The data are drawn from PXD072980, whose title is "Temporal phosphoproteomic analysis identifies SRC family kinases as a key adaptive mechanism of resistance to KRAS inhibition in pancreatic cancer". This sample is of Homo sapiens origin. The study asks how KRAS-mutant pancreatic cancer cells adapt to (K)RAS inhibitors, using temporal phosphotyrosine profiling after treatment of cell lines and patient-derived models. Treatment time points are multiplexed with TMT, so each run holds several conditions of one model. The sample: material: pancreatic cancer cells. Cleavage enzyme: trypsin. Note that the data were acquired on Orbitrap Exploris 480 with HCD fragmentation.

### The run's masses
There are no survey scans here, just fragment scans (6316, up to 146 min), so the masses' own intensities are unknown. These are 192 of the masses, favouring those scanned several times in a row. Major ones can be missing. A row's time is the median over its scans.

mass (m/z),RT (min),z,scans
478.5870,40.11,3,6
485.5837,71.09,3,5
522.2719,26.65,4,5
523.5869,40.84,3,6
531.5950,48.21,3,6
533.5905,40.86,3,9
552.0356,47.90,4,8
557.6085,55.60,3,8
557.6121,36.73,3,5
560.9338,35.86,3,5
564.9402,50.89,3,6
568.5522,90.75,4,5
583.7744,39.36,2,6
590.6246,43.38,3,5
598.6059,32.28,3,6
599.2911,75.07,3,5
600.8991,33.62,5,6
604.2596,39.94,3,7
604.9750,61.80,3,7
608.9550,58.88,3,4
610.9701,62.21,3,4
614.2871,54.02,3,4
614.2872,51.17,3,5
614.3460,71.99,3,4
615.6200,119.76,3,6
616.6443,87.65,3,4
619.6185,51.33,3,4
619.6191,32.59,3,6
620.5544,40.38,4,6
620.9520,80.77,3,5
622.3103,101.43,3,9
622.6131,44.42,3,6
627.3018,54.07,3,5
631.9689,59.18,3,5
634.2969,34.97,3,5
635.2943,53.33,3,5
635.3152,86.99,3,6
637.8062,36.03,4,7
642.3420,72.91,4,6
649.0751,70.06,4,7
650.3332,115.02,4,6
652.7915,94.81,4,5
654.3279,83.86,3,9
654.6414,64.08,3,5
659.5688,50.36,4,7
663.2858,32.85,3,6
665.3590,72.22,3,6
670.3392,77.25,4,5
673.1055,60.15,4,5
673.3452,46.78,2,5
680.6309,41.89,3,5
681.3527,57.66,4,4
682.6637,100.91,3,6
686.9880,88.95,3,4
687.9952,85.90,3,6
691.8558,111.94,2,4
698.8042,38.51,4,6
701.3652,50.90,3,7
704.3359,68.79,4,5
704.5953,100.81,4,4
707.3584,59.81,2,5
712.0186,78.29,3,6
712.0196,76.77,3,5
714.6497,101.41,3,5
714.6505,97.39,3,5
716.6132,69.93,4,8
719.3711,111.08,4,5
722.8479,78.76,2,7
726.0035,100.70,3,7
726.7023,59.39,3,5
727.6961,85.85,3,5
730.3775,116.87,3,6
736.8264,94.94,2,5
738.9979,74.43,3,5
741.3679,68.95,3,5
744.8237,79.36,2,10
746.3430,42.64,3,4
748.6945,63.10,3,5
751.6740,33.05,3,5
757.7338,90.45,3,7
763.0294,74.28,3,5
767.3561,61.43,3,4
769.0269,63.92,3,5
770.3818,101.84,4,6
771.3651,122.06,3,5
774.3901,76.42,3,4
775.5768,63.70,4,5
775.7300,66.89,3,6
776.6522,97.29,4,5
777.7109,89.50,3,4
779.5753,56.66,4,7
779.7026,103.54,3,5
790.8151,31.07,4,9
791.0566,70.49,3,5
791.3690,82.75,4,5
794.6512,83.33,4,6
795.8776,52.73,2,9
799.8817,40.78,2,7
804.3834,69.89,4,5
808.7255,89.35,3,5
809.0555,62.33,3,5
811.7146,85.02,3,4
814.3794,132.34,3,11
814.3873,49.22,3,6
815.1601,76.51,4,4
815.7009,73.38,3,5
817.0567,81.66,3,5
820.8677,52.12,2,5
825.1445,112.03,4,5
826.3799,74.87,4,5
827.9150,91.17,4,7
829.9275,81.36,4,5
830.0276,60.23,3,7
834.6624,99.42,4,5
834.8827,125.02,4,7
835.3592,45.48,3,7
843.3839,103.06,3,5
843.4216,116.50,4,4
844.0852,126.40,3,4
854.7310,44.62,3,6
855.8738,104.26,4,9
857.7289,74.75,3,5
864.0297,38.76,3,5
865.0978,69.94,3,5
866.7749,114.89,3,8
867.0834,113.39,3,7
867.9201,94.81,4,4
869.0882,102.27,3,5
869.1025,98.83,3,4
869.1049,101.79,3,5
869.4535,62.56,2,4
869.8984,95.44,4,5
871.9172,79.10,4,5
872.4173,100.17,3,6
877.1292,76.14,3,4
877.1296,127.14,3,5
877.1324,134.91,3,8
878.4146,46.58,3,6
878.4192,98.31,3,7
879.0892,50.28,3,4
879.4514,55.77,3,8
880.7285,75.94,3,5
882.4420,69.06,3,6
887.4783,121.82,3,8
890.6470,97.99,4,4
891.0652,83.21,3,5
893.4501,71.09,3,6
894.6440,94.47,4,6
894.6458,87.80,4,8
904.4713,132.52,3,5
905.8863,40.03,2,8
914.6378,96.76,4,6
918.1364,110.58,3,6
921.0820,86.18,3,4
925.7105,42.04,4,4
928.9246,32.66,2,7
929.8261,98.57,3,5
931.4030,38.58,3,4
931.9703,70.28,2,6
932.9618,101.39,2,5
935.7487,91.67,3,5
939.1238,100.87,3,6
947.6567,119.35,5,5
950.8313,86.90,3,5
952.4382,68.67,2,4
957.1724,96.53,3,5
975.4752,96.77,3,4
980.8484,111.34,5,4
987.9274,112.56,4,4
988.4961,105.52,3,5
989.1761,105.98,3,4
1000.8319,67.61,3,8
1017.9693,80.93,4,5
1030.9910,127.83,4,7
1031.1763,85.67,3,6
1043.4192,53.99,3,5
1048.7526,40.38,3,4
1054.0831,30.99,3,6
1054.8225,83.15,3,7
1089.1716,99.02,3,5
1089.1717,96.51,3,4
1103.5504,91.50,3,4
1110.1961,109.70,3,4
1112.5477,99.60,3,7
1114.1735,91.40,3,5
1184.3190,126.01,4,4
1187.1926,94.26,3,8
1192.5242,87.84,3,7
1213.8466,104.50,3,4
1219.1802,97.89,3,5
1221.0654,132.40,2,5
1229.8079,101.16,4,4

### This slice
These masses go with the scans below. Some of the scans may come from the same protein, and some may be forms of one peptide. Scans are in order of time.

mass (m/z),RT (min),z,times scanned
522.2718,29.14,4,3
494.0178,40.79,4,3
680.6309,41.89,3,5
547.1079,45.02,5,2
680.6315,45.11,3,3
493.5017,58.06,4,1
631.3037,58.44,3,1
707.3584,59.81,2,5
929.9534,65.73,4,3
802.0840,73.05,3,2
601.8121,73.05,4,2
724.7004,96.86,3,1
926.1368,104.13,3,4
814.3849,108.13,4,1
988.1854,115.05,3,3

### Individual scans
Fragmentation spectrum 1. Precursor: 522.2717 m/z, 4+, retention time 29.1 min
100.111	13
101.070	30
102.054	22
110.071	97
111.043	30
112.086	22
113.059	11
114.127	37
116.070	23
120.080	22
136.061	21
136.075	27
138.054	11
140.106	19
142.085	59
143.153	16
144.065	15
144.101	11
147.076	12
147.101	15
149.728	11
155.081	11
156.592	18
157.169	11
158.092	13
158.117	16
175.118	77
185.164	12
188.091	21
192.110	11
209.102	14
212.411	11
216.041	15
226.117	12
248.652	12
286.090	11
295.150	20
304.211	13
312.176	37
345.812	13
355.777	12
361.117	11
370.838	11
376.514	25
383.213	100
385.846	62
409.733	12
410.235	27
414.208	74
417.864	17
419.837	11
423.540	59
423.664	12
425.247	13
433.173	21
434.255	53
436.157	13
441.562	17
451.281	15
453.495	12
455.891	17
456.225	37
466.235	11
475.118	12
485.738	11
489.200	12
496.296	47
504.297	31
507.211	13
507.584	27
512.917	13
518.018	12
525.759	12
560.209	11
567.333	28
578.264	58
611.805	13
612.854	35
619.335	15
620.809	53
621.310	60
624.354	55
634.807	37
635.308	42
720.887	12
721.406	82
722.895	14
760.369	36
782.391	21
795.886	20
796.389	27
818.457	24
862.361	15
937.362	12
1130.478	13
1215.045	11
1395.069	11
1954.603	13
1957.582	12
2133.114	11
Rank 1: [TMTpro]-EQGY[Phospho]HRLPPGALAHR (secure)
From: Ras and Rab interactor 1 (RIN1, Q13671)
Peak annotations: immonium Q 101.070, immonium E 102.054, immonium H 110.071, immonium R-NH3 112.086, immonium Y 136.075, int. PG 155.081, y(2)++ 156.592, y(1)-NH3+ 158.092, y(1)+ 175.118, y(3)++ 192.110, int. AH 209.102, immonium Y(ph) 216.041, int. PGA 226.117, y(4)++ 248.652, y(2)-NH3+ 295.150, y(2)+ 312.176, y(3)+ 383.213, b(6)+++ 385.846, y(8)++ 409.733, int. PGALA 410.235, b(7)+++ 423.540, b(1)+ 434.255, b(8)+++ 455.891, y(4)+ 496.296, prec-NH3++++ 518.018, y(5)+ 567.333, b(6)++ 578.264, y(11)++ 612.854, b(3)+ 619.335, y(6)+ 624.354, b(7)++ 634.807, b(7)++ iso1 635.308, y(7)+ 721.406, b(10)++ 760.369, b(11)++ 795.886, b(11)++ iso1 796.389, y(8)+ 818.457, b(4)+ 862.361

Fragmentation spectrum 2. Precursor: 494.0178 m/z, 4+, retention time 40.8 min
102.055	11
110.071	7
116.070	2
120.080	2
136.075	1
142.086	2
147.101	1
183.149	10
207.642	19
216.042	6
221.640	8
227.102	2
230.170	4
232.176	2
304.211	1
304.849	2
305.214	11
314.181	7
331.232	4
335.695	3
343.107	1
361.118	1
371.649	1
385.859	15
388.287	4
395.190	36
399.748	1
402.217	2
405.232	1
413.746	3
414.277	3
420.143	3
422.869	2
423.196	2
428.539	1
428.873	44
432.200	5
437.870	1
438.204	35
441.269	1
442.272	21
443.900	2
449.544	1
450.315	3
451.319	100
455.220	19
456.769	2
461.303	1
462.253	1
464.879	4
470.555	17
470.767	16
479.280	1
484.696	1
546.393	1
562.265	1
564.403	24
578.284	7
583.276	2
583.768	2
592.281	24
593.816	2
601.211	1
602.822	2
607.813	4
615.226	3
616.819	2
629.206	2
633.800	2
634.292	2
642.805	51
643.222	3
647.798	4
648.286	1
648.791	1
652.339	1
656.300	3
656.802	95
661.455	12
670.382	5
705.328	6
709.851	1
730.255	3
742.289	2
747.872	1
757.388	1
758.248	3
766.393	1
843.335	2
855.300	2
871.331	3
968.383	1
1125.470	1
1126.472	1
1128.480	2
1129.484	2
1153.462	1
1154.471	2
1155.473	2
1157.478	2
Rank 1: [TMTpro]-HIDRNY[Phospho]EPLK[TMTpro] (secure)
From: Epidermal growth factor receptor kinase substrate 8 (EPS8, Q12929)
Peak annotations: immonium E 102.055, immonium H 110.071, immonium Y 136.075, immonium Y(ph) 216.042, b(1)++ 221.640, int. EP 227.102, intact tag 305.214, b(5)+++ 314.181, y(3)++ 331.232, b(3)++ 335.695, b(6)+++ 395.190, b(4)-NH3++ 405.232, b(4)++ 413.746, a(1)+ 414.277, b(7)+++ 438.204, b(1)+ 442.272, y(1)+ 451.319, b(5)-NH3++ 462.253, b(8)+++ 470.555, b(5)++ 470.767, y(2)-H2O+ 546.393, y(2)+ 564.403, b(6)-H2O++ 583.276, b(6)-NH3++ 583.768, b(6)++ 592.281, int. DRNY[Phospho] 629.206, int. RNY[Phospho]E 643.222, b(7)-H2O++ 647.798, b(7)-NH3++ 648.286, b(7)-NH3++ iso1 648.791, y(7)++ 652.339, b(7)++ 656.802, y(3)+ 661.455, b(3)+ 670.382, b(8)++ 705.328, y(8)++ 709.851, y(9)-H2O++ 757.388, y(9)++ 766.393

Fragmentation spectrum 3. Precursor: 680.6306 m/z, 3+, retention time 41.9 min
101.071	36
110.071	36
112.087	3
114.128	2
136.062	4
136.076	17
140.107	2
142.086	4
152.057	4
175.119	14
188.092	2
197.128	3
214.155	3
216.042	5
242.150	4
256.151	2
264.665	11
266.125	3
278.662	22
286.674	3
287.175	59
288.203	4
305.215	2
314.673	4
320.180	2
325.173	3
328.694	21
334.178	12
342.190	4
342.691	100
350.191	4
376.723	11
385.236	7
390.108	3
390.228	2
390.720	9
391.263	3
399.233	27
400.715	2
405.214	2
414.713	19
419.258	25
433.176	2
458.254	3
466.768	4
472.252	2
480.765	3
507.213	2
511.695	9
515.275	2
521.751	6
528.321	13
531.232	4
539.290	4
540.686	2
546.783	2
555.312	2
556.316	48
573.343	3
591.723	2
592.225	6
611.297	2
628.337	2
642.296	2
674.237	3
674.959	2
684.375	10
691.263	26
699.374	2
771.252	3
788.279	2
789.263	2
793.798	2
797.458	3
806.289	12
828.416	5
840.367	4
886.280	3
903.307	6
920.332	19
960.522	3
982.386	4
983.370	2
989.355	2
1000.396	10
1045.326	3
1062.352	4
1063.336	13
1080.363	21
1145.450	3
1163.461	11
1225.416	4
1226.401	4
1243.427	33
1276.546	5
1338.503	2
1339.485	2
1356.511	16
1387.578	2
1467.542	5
Rank 1: [TMTpro]-NHQLYC[Carbamidomethyl]NDC[Carbamidomethyl]Y[Phospho]LR (secure)
From: LIM domain only protein 7 (LMO7, Q8WWI1)
Peak annotations: immonium Q 101.071, immonium H 110.071, immonium R-NH3 112.087, immonium Y 136.076, y(1)+ 175.119, int. QL-CO 214.155, immonium Y(ph) 216.042, int. QL 242.150, int. HQ 266.125, b(2)++ 278.662, y(2)+ 288.203, intact tag 305.215, b(3)-NH3++ 334.178, b(3)++ 342.691, int. C[Carbamidomethyl]ND 390.108, b(4)-H2O++ 390.228, b(4)-NH3++ 390.720, a(1)+ 391.263, b(4)++ 399.233, int. QLY 405.214, b(1)+ 419.258, b(5)-NH3++ 472.252, b(5)++ 480.765, a(2)+ 528.321, y(3)+ 531.232, b(2)-NH3+ 539.290, y(7)++ 540.686, b(2)+ 556.316, y(4)-NH3+ 674.237, prec-NH3+++ 674.959, b(3)+ 684.375, y(4)+ 691.263, y(5)-H2O+ 788.279, y(5)-NH3+ 789.263, b(4)+ 797.458, y(5)+ 806.289, y(6)-NH3+ 903.307, y(6)+ 920.332, b(5)+ 960.522, y(7)-H2O+ 1062.352, y(7)-NH3+ 1063.336, y(7)+ 1080.363, y(8)-H2O+ 1225.416, y(8)-NH3+ 1226.401, y(8)+ 1243.427, y(9)-H2O+ 1338.503, y(9)-NH3+ 1339.485, y(9)+ 1356.511, y(10)-NH3+ 1467.542

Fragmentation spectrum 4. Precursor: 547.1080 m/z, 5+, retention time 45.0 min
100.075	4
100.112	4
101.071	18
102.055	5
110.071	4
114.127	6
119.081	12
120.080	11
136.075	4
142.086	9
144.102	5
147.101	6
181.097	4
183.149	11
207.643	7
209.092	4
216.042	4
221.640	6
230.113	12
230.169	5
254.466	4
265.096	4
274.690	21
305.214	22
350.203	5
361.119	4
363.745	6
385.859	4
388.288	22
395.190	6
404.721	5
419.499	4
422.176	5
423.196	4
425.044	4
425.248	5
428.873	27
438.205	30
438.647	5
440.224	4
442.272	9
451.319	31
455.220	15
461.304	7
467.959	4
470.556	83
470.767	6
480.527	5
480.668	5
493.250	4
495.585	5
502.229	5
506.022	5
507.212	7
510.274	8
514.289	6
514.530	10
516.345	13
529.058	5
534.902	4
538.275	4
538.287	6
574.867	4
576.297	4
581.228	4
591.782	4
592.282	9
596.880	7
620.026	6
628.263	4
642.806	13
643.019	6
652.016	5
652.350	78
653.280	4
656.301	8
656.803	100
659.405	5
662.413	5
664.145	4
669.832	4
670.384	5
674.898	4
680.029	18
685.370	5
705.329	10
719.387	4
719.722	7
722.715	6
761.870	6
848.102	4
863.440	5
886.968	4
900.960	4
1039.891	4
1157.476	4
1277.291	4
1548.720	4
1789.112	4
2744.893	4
Relative to scan 2, this peptide measures about 758.46 Da heavier. The peaks in common include that scan's b(5)++, b(6)++, b(6)+++, b(7)++, b(7)+++, b(8)++, b(8)+++ and y(1)+.
Rank 1: [TMTpro]-HIDRNY[Phospho]EPLK[TMTpro]TQPK[TMTpro] (secure)
From: Epidermal growth factor receptor kinase substrate 8 (EPS8, Q12929)
Peak annotations: immonium Q 101.071, immonium E 102.055, immonium H 110.071, immonium Y 136.075, immonium Y(ph) 216.042, b(1)++ 221.640, int. TQ 230.113, y(2)++ 274.690, intact tag 305.214, b(6)+++ 395.190, b(7)+++ 438.205, b(1)+ 442.272, y(1)+ 451.319, b(8)+++ 470.556, b(5)++ 470.767, b(6)++ 592.282, y(5)-NH3++ 596.880, b(10)+++ 652.350, b(7)++ 656.803, y(3)-NH3+ 659.405, int. K[TMTpro]TQ 662.413, b(3)+ 670.384, b(8)++ 705.329, b(9)++ 761.870

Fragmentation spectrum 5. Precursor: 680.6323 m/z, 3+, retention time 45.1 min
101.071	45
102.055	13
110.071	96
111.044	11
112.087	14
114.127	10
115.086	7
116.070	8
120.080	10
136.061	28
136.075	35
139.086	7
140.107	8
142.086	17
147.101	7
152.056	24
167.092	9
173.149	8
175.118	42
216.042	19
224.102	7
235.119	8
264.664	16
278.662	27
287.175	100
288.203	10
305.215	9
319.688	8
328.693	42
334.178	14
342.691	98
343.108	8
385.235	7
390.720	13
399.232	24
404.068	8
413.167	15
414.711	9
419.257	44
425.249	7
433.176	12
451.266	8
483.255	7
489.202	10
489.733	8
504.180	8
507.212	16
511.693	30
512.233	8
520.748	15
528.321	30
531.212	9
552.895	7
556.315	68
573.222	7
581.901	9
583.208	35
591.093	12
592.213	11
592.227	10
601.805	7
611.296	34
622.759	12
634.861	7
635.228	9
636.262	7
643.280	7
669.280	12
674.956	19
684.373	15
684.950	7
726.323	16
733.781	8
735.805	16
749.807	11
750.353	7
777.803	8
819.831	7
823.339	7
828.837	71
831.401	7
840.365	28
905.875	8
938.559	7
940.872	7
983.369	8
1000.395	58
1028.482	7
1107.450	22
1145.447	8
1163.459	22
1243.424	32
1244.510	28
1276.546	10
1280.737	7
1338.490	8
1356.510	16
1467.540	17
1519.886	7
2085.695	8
Same precursor as scan 3, but 3 min later. A modification may sit on another residue here, which would move the fragments between the two sites. Recurring here: that scan's b(2)++, b(3)+, b(3)++, b(4)++, y(1)+, y(2)+, y(8)+ and y(9)+.
Rank 1: [TMTpro]-NHQLY[Phospho]C[Carbamidomethyl]NDC[Carbamidomethyl]YLR (secure)
From: LIM domain only protein 7 (LMO7, Q8WWI1)
Peak annotations: immonium Q 101.071, immonium H 110.071, immonium R-NH3 112.087, immonium Y 136.075, y(1)+ 175.118, immonium Y(ph) 216.042, b(2)++ 278.662, y(2)+ 288.203, intact tag 305.215, b(3)-NH3++ 334.178, b(3)++ 342.691, b(4)-NH3++ 390.720, b(4)++ 399.232, int. Y[Phospho]C[Carbamidomethyl] 404.068, b(1)+ 419.257, y(3)+ 451.266, b(5)-NH3++ 512.233, b(5)++ 520.748, a(2)+ 528.321, b(2)+ 556.315, y(4)+ 611.296, prec-NH3+++ 674.956, b(3)+ 684.373, y(5)+ 726.323, y(10)-H2O++ 733.781, y(6)-NH3+ 823.339, y(6)+ 840.365, y(7)-NH3+ 983.369, y(7)+ 1000.395, y(8)+ 1243.424, y(9)-H2O+ 1338.490, y(9)+ 1356.510, y(10)-NH3+ 1467.540

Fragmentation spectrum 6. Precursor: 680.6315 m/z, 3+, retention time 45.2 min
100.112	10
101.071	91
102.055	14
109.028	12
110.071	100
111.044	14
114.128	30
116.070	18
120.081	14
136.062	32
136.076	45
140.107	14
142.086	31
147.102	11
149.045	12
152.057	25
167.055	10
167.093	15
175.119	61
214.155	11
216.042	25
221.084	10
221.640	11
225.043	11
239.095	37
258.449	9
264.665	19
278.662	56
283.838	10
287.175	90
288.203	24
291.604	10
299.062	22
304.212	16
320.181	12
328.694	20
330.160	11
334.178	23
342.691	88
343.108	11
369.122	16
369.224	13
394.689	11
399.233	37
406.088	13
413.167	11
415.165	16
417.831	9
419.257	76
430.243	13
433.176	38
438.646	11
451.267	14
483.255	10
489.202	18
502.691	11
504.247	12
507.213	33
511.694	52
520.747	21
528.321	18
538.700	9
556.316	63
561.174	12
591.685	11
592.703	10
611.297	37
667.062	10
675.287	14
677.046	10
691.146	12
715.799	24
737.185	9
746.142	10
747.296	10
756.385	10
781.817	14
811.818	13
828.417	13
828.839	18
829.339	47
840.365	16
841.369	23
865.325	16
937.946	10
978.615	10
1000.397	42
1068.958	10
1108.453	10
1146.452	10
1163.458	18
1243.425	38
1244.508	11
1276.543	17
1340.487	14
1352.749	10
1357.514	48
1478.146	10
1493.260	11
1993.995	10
The same precursor as scan 5 and at about the same time. Shared peaks include scan 5's b(5)++, y(1)+, y(2)+, y(3)+, y(4)+, y(6)+, y(7)+ and y(8)+.
Rank 1: [TMTpro]-NHQLY[Phospho]C[Carbamidomethyl]NDC[Carbamidomethyl]YLR (secure)
From: LIM domain only protein 7 (LMO7, Q8WWI1)
Peak annotations: immonium Q 101.071, immonium H 110.071, immonium Y 136.076, y(1)+ 175.119, immonium Y(ph) 216.042, b(2)++ 278.662, y(2)+ 288.203, b(3)-NH3++ 334.178, b(3)++ 342.691, b(4)++ 399.233, b(1)+ 419.257, y(3)+ 451.267, b(5)++ 520.747, a(2)+ 528.321, b(2)+ 556.316, y(4)+ 611.297, y(6)+ 840.365, y(7)+ 1000.397, y(8)+ 1243.425

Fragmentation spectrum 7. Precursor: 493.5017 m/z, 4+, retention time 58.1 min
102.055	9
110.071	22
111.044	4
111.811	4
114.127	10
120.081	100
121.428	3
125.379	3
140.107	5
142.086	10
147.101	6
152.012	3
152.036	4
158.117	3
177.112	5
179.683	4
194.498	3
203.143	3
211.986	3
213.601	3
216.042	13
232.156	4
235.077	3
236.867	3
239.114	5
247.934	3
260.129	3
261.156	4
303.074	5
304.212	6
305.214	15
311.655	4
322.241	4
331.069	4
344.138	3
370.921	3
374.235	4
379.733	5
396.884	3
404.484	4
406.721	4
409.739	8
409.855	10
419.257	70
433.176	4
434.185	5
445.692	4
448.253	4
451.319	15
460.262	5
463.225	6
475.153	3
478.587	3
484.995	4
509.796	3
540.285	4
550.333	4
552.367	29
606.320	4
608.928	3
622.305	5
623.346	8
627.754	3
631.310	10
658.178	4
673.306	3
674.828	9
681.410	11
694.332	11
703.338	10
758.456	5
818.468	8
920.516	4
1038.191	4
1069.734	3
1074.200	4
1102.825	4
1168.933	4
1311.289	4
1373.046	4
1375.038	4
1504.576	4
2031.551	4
Rank 1: [TMTpro]-NFGSY[Phospho]VTHETK[TMTpro] (secure)
From: Dynein light chain 1, cytoplasmic (DYNLL1, P63167) (or a close relative)
Peak annotations: immonium E 102.055, immonium H 110.071, immonium F 120.081, immonium Y(ph) 216.042, int. TH 239.114, int. SY[Phospho]-CO 303.074, intact tag 305.214, int. SY[Phospho] 331.069, y(4)++ 409.739, b(1)+ 419.257, y(1)+ 451.319, y(5)++ 460.262, y(6)++ 509.796, y(2)+ 552.367, b(3)-NH3+ 606.320, y(7)-H2O++ 622.305, b(3)+ 623.346, y(7)++ 631.310, y(8)++ 674.828, y(3)+ 681.410, y(9)-H2O++ 694.332, y(9)++ 703.338, y(4)+ 818.468

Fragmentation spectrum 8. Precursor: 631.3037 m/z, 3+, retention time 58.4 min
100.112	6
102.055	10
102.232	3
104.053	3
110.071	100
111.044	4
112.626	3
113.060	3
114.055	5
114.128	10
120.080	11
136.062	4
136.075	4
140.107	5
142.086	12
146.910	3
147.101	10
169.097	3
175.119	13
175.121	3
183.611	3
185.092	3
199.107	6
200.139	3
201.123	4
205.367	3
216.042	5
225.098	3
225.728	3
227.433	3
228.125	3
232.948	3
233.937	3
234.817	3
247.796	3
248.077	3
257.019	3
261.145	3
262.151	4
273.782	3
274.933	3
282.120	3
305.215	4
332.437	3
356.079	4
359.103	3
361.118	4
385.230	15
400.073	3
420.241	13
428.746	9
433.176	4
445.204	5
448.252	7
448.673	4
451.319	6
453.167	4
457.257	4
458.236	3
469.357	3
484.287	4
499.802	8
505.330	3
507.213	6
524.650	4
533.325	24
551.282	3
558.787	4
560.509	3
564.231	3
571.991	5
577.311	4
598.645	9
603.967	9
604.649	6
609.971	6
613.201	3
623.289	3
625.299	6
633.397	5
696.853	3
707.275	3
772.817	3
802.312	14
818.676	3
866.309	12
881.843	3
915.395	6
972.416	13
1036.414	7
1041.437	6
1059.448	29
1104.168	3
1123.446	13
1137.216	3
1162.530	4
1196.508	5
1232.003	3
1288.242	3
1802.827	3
Rank 1: [TMTpro]-DIVHSGLAY[Phospho]TM[Oxidation]ER (secure)
From: Glutamate dehydrogenase 1, mitochondrial (GLUD1, P00367)
Peak annotations: immonium E 102.055, immonium M 104.053, immonium H 110.071, immonium Y 136.075, y(1)+ 175.119, immonium Y(ph) 216.042, int. HSG 282.120, intact tag 305.215, b(4)++ 385.230, b(1)+ 420.241, b(5)++ 428.746, b(6)-H2O++ 448.252, b(6)++ 457.257, a(2)+ 505.330, b(2)+ 533.325, prec-H3PO4+++ 598.645, prec-CH4SO+++ 609.971, prec-H2O+++ 625.299, y(6)-CH4SO+ 802.312, y(6)+ 866.309, y(7)-CH4SO+ 915.395, y(8)-CH4SO+ 972.416, y(8)+ 1036.414, y(9)-CH4SO+ 1059.448, y(9)+ 1123.446, y(10)-CH4SO+ 1196.508

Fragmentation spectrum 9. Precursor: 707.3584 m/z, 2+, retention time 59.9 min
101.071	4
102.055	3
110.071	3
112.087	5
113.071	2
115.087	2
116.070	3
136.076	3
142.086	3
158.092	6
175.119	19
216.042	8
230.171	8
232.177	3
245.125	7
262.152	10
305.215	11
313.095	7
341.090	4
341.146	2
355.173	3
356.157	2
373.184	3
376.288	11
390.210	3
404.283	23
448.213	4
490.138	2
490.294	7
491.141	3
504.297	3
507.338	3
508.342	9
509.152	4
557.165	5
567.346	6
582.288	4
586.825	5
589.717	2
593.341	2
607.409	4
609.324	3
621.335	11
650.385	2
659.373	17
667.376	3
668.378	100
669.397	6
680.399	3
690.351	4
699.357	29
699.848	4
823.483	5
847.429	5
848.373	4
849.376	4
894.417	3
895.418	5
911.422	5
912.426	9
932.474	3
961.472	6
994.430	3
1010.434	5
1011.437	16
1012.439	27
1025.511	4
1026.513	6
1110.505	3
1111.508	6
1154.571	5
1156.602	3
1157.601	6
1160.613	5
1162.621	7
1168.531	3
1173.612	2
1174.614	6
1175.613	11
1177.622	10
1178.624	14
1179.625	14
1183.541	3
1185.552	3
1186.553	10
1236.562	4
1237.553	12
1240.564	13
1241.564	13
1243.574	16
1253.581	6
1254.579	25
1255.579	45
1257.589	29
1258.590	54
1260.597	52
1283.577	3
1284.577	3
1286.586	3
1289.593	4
Rank 1: [TMTpro]-VYTY[Phospho]IQSR (probable)
From: Dual specificity tyrosine-phosphorylation-regulated kinase 2 (DYRK2, Q92630) (or a close relative)
Peak annotations: immonium Q 101.071, immonium R-NH3 112.087, immonium Y 136.076, y(1)-NH3+ 158.092, y(1)+ 175.119, immonium Y(ph) 216.042, y(2)-NH3+ 245.125, y(2)+ 262.152, intact tag 305.215, y(3)-NH3+ 373.184, a(1)+ 376.288, y(3)+ 390.210, b(1)+ 404.283, b(2)+ 567.346, b(3)-H2O+ 650.385, b(4)+ 911.422, y(7)+ 1010.434

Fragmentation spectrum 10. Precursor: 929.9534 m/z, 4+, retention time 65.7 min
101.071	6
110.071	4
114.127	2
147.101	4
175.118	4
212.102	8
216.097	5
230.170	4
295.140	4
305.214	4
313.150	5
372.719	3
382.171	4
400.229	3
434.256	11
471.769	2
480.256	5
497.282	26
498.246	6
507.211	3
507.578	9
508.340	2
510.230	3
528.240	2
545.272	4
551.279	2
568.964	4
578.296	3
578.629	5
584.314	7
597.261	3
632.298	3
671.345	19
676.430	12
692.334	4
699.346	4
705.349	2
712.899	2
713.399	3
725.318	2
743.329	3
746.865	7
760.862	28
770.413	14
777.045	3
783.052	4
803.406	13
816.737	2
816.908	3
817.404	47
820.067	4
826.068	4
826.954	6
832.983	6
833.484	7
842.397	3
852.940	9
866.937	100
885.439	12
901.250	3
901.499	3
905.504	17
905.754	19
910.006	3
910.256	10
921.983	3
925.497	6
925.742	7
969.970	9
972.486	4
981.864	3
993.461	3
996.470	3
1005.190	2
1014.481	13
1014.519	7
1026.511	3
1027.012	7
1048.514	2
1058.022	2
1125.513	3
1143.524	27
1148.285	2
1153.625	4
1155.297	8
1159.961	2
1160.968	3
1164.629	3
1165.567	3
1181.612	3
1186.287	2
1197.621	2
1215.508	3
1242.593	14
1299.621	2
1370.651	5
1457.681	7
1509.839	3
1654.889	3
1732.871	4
Rank 1: [TMTpro]-EPGRPTPTY[Phospho]HLVPNTSQSQVEEDVSSPPQR (secure)
From: Y+L amino acid transporter 2 (SLC7A6, Q92536)
Peak annotations: immonium Q 101.071, immonium H 110.071, y(1)+ 175.118, int. PN 212.102, int. NT 216.097, int. PNT-H2O 295.140, intact tag 305.214, int. PNT 313.150, b(4)++ 372.719, y(3)+ 400.229, b(1)+ 434.256, b(6)++ 471.769, y(4)-NH3+ 480.256, y(4)+ 497.282, b(10)+++ 507.578, int. PNTSQ 528.240, b(11)+++ 545.272, b(12)+++ 578.296, b(12)+++ iso1 578.629, y(5)+ 584.314, y(6)+ 671.345, b(9)++ 692.334, b(10)++ 760.862, y(7)+ 770.413, b(18)+++ 783.052, b(11)++ 817.404, b(12)++ 866.937, y(8)+ 885.439, b(6)-NH3+ 925.497, b(14)++ 972.486, y(9)-H2O+ 996.470, y(9)+ 1014.481, b(16)-NH3++ 1058.022, y(10)-H2O+ 1125.513, y(10)+ 1143.524, b(18)-NH3++ 1165.567, y(11)+ 1242.593, y(12)+ 1370.651, y(13)+ 1457.681, b(12)+ 1732.871

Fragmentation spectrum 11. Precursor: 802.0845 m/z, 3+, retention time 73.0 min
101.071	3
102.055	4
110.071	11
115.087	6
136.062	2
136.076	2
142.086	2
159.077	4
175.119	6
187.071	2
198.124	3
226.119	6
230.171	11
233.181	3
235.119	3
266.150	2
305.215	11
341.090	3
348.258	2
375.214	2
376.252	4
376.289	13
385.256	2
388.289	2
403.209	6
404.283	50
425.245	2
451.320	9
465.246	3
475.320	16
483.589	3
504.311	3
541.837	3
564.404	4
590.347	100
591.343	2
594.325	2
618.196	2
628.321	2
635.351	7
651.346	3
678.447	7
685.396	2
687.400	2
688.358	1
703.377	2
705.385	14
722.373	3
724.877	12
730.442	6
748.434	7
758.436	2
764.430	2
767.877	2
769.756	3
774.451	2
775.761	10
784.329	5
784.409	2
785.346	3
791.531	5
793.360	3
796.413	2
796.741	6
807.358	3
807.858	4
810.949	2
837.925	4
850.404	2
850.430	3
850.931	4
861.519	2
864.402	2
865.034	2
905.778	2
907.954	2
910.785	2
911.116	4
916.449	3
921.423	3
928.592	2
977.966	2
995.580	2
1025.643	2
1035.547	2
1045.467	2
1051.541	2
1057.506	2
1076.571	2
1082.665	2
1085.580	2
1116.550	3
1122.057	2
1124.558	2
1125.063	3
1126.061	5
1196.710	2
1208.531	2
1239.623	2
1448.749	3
Rank 1: [TMTpro]-AQSNPY[Phospho]YNGPHLNLK[TMTpro] (probable); else [TMTpro]-AQSNPYY[Phospho]NGPHLNLK[TMTpro] (outside chance)
Same sequence; the site is what is uncertain.
From: LIM domain only protein 7 (LMO7, Q8WWI1)
Peak annotations (top candidate): immonium Q 101.071, immonium H 110.071, immonium Y 136.076, intact tag 305.215, a(1)+ 348.258, b(1)+ 376.252, y(1)+ 451.320, b(2)+ 504.311, y(7)++ 541.837, y(2)+ 564.404, y(8)-NH3++ 590.347, b(3)+ 591.343, int. NPY[Phospho]Y 618.196, y(3)+ 678.447, b(4)-NH3+ 688.358, b(4)+ 705.385, y(4)+ 791.531, prec-NH3+++ 796.413, b(11)++ 807.358, b(11)++ iso1 807.858, y(11)++ 850.430, y(11)++ iso1 850.931, y(5)+ 928.592, y(6)+ 1025.643, b(6)+ 1045.467, y(7)+ 1082.665, y(8)+ 1196.710, b(7)+ 1208.531

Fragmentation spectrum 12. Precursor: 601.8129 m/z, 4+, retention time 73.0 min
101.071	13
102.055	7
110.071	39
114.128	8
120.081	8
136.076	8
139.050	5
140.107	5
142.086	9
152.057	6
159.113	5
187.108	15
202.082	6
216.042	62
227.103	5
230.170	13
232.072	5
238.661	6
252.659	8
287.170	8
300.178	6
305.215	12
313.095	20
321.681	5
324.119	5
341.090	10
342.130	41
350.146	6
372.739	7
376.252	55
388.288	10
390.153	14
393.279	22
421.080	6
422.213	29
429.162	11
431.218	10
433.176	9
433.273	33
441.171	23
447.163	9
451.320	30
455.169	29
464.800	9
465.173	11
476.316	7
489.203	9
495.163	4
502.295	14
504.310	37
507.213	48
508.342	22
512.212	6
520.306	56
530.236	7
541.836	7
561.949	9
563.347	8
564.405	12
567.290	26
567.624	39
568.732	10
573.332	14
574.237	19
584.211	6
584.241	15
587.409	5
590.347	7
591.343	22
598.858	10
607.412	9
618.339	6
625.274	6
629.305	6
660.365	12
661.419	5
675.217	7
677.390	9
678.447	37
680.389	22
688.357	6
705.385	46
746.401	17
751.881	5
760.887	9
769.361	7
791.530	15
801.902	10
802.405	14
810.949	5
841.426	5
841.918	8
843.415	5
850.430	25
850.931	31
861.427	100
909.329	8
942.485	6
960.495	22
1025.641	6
The same neutral mass as scan 11, at another charge and at about the same time. Shared peaks include scan 11's b(4)+, y(1)+, y(2)+, y(3)+, y(4)+, y(6)+, y(7)++ and y(11)++.
Rank 1: [TMTpro]-AQSNPY[Phospho]YNGPHLNLK[TMTpro] (probable); else [TMTpro]-AQSNPYY[Phospho]NGPHLNLK[TMTpro] (outside chance)
Same sequence; the site is what is uncertain.
From: LIM domain only protein 7 (LMO7, Q8WWI1)
Peak annotations (top candidate): immonium Q 101.071, immonium H 110.071, immonium Y 136.076, immonium Y(ph) 216.042, intact tag 305.215, b(1)+ 376.252, y(1)+ 451.320, y(5)++ 464.800, a(2)+ 476.316, b(2)+ 504.310, y(7)++ 541.836, a(3)+ 563.347, y(2)+ 564.405, y(11)+++ 567.290, y(11)+++ iso1 567.624, b(3)-H2O+ 573.332, y(8)-NH3++ 590.347, b(3)+ 591.343, y(8)++ 598.858, y(3)-NH3+ 661.419, int. PY[Phospho]YNG 675.217, a(4)+ 677.390, y(3)+ 678.447, y(9)++ 680.389, b(4)-NH3+ 688.357, b(4)+ 705.385, y(4)+ 791.530, y(10)++ 801.902, y(10)++ iso1 802.405, y(11)-NH3++ 841.918, y(11)++ 850.430, y(11)++ iso1 850.931, y(6)+ 1025.641

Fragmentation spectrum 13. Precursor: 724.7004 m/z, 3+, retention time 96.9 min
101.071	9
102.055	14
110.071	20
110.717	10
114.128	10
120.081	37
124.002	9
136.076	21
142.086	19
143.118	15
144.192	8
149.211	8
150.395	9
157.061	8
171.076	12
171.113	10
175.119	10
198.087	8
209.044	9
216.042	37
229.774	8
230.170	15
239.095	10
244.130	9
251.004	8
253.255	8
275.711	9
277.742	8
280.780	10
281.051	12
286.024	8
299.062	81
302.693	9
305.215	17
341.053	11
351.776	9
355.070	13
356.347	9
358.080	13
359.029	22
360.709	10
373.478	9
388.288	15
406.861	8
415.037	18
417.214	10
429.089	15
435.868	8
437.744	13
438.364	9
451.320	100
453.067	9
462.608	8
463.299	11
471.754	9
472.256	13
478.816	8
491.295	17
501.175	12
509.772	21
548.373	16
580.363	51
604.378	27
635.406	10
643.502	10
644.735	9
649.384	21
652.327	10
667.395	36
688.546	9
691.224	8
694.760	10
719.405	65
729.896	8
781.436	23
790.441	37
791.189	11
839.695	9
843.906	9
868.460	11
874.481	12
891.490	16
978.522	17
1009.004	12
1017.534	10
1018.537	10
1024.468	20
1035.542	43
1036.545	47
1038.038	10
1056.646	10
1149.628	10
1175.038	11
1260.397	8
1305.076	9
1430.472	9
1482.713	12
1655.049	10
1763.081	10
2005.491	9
Rank 1: [TMTpro]-WIDATSGIY[Phospho]NSEK[TMTpro] (secure)
From: LIM domain only protein 7 (LMO7, Q8WWI1)
Peak annotations: immonium E 102.055, immonium Y 136.076, immonium Y(ph) 216.042, intact tag 305.215, y(1)+ 451.320, a(1)+ 463.299, b(1)+ 491.295, int. SGIY[Phospho] 501.175, y(2)+ 580.363, b(2)+ 604.378, y(3)-H2O+ 649.384, y(3)+ 667.395, b(3)+ 719.405, y(4)+ 781.436, b(4)+ 790.441, b(5)+ 891.490, b(6)+ 978.522, b(7)-H2O+ 1017.534, b(7)-H2O+ iso1 1018.537, y(5)+ 1024.468, b(7)+ 1035.542, b(7)+ iso1 1036.545

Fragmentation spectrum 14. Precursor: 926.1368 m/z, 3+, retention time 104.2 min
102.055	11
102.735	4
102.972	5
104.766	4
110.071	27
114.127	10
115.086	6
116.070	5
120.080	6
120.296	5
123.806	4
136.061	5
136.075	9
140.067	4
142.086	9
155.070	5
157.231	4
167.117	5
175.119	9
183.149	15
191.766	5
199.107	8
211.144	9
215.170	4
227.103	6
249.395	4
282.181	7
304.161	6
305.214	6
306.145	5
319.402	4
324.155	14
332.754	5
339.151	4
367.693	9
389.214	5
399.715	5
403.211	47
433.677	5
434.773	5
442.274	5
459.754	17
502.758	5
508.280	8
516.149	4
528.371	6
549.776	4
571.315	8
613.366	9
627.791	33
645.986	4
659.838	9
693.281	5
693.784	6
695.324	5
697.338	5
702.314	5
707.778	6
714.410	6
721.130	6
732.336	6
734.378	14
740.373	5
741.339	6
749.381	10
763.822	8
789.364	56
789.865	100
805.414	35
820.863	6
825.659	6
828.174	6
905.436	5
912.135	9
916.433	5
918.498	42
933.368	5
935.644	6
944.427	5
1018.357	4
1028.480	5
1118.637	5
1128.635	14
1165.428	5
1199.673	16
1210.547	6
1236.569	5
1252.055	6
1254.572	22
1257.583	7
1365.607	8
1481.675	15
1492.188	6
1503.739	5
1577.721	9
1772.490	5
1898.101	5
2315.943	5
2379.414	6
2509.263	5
Rank 1: [TMTpro]-HEYALPLAPPEPEY[Phospho]ATPIVER (secure)
From: Discoidin, CUB and LCCL domain-containing protein 1 (DCBLD1, Q8N8Z6)
Peak annotations: immonium E 102.055, immonium H 110.071, immonium Y 136.075, y(1)+ 175.119, int. LP-CO 183.149, int. TP 199.107, int. LP 211.144, int. PE 227.103, int. ALP 282.181, y(2)+ 304.161, intact tag 305.214, int. PPE-H2O 306.145, int. PPE 324.155, b(3)++ 367.693, b(4)++ 403.211, b(1)+ 442.274, b(5)++ 459.754, b(6)++ 508.280, b(2)+ 571.315, y(5)+ 613.366, y(10)++ 627.791, y(6)+ 714.410, b(3)+ 734.378, y(13)++ 789.364, y(13)++ iso1 789.865, b(4)+ 805.414, b(5)+ 918.498, y(8)+ 1028.480, b(7)+ 1128.635, b(8)+ 1199.673, y(10)-H2O+ 1236.569, y(10)+ 1254.572, y(11)-H2O+ 1365.607, y(13)+ 1577.721

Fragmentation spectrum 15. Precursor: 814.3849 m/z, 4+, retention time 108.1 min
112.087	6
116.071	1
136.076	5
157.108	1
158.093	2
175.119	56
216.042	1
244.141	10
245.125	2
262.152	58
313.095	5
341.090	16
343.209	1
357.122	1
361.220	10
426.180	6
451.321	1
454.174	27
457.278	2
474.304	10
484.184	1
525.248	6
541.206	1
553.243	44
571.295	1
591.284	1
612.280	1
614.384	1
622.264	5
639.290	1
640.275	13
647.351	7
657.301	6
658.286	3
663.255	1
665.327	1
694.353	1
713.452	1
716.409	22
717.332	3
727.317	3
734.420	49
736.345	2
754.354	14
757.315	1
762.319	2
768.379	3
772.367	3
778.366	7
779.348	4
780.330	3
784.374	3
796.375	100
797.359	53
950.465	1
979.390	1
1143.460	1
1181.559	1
Rank 1: none found

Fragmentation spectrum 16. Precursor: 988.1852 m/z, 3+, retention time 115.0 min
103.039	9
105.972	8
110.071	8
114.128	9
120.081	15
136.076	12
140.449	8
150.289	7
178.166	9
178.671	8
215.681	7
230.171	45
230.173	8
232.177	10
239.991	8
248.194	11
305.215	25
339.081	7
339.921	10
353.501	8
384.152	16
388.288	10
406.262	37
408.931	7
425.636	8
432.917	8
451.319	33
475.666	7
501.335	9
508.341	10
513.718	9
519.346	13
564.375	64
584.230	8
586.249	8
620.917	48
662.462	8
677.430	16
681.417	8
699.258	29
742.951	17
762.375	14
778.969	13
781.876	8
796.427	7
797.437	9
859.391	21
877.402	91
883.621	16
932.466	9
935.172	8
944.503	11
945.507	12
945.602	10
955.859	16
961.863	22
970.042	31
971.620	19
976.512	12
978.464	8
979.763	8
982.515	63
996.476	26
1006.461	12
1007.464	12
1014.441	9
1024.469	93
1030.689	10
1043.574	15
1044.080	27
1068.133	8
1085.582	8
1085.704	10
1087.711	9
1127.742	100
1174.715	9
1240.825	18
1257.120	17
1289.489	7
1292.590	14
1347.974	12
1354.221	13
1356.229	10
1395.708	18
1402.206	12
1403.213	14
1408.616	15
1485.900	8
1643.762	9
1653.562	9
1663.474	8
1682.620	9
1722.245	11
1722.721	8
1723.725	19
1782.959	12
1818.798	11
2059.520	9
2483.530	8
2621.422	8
Rank 1: [TMTpro]-TLY[Phospho]DFPGNDAEDLPFK[TMTpro]K[TMTpro] (secure)
From: Crk-like protein (CRKL, P46109)
Peak annotations: immonium F 120.081, immonium Y 136.076, intact tag 305.215, int. PGND 384.152, b(1)+ 406.262, y(1)+ 451.319, b(2)-H2O+ 501.335, b(2)+ 519.346, y(4)++ 564.375, int. PGNDAE 584.230, y(5)++ 620.917, int. PFK[TMTpro] 677.430, y(7)++ 742.951, b(3)+ 762.375, b(4)-H2O+ 859.391, b(4)+ 877.402, y(2)+ 883.621, y(12)++ 970.042, prec-NH3+++ 982.515, a(5)+ 996.476, b(5)-H2O+ 1006.461, b(5)-H2O+ iso1 1007.464, b(5)+ 1024.469, y(3)+ 1030.689, y(13)++ 1043.574, y(13)++ iso1 1044.080, y(4)+ 1127.742, y(5)+ 1240.825, b(8)+ 1292.590, b(12)+ 1722.721

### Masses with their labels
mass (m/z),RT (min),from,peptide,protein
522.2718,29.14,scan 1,[TMTpro]-EQGY[Phospho]HRLPPGALAHR,RIN1
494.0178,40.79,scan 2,[TMTpro]-HIDRNY[Phospho]EPLK[TMTpro],EPS8
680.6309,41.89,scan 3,[TMTpro]-NHQLYC[Carbamidomethyl]NDC[Carbamidomethyl]Y[Phospho]LR,LMO7
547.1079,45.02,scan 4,[TMTpro]-HIDRNY[Phospho]EPLK[TMTpro]TQPK[TMTpro],EPS8
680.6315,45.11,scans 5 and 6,[TMTpro]-NHQLY[Phospho]C[Carbamidomethyl]NDC[Carbamidomethyl]YLR,LMO7
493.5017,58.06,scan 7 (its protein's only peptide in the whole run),[TMTpro]-NFGSY[Phospho]VTHETK[TMTpro],DYNLL1 (or a close relative) (rests on one peptide)
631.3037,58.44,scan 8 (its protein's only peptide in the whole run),[TMTpro]-DIVHSGLAY[Phospho]TM[Oxidation]ER,GLUD1 (rests on one peptide)
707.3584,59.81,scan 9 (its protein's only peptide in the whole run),[TMTpro]-VYTY[Phospho]IQSR,DYRK2 (or a close relative) (rests on one peptide)
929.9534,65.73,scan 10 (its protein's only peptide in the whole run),[TMTpro]-EPGRPTPTY[Phospho]HLVPNTSQSQVEEDVSSPPQR,SLC7A6 (rests on one peptide)
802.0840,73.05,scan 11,[TMTpro]-AQSNPY[Phospho]YNGPHLNLK[TMTpro] (site uncertain),LMO7
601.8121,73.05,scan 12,[TMTpro]-AQSNPY[Phospho]YNGPHLNLK[TMTpro] (site uncertain),LMO7
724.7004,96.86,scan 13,[TMTpro]-WIDATSGIY[Phospho]NSEK[TMTpro],LMO7
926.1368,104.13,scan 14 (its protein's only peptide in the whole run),[TMTpro]-HEYALPLAPPEPEY[Phospho]ATPIVER,DCBLD1 (rests on one peptide)
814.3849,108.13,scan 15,unknown,-
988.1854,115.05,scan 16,[TMTpro]-TLY[Phospho]DFPGNDAEDLPFK[TMTpro]K[TMTpro],CRKL

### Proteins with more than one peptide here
- Scans 2 and 4: 2 peptides of Epidermal growth factor receptor kinase substrate 8 (EPS8, Q12929). These scans cover residues 520-533 of its 822 residues.
- Scans 3, 5, 6, 11, 12 and 13: 3 peptides of LIM domain only protein 7 (LMO7, Q8WWI1). These scans cover residues 180-194, 1134-1146 and 1663-1674 of its 1683 residues.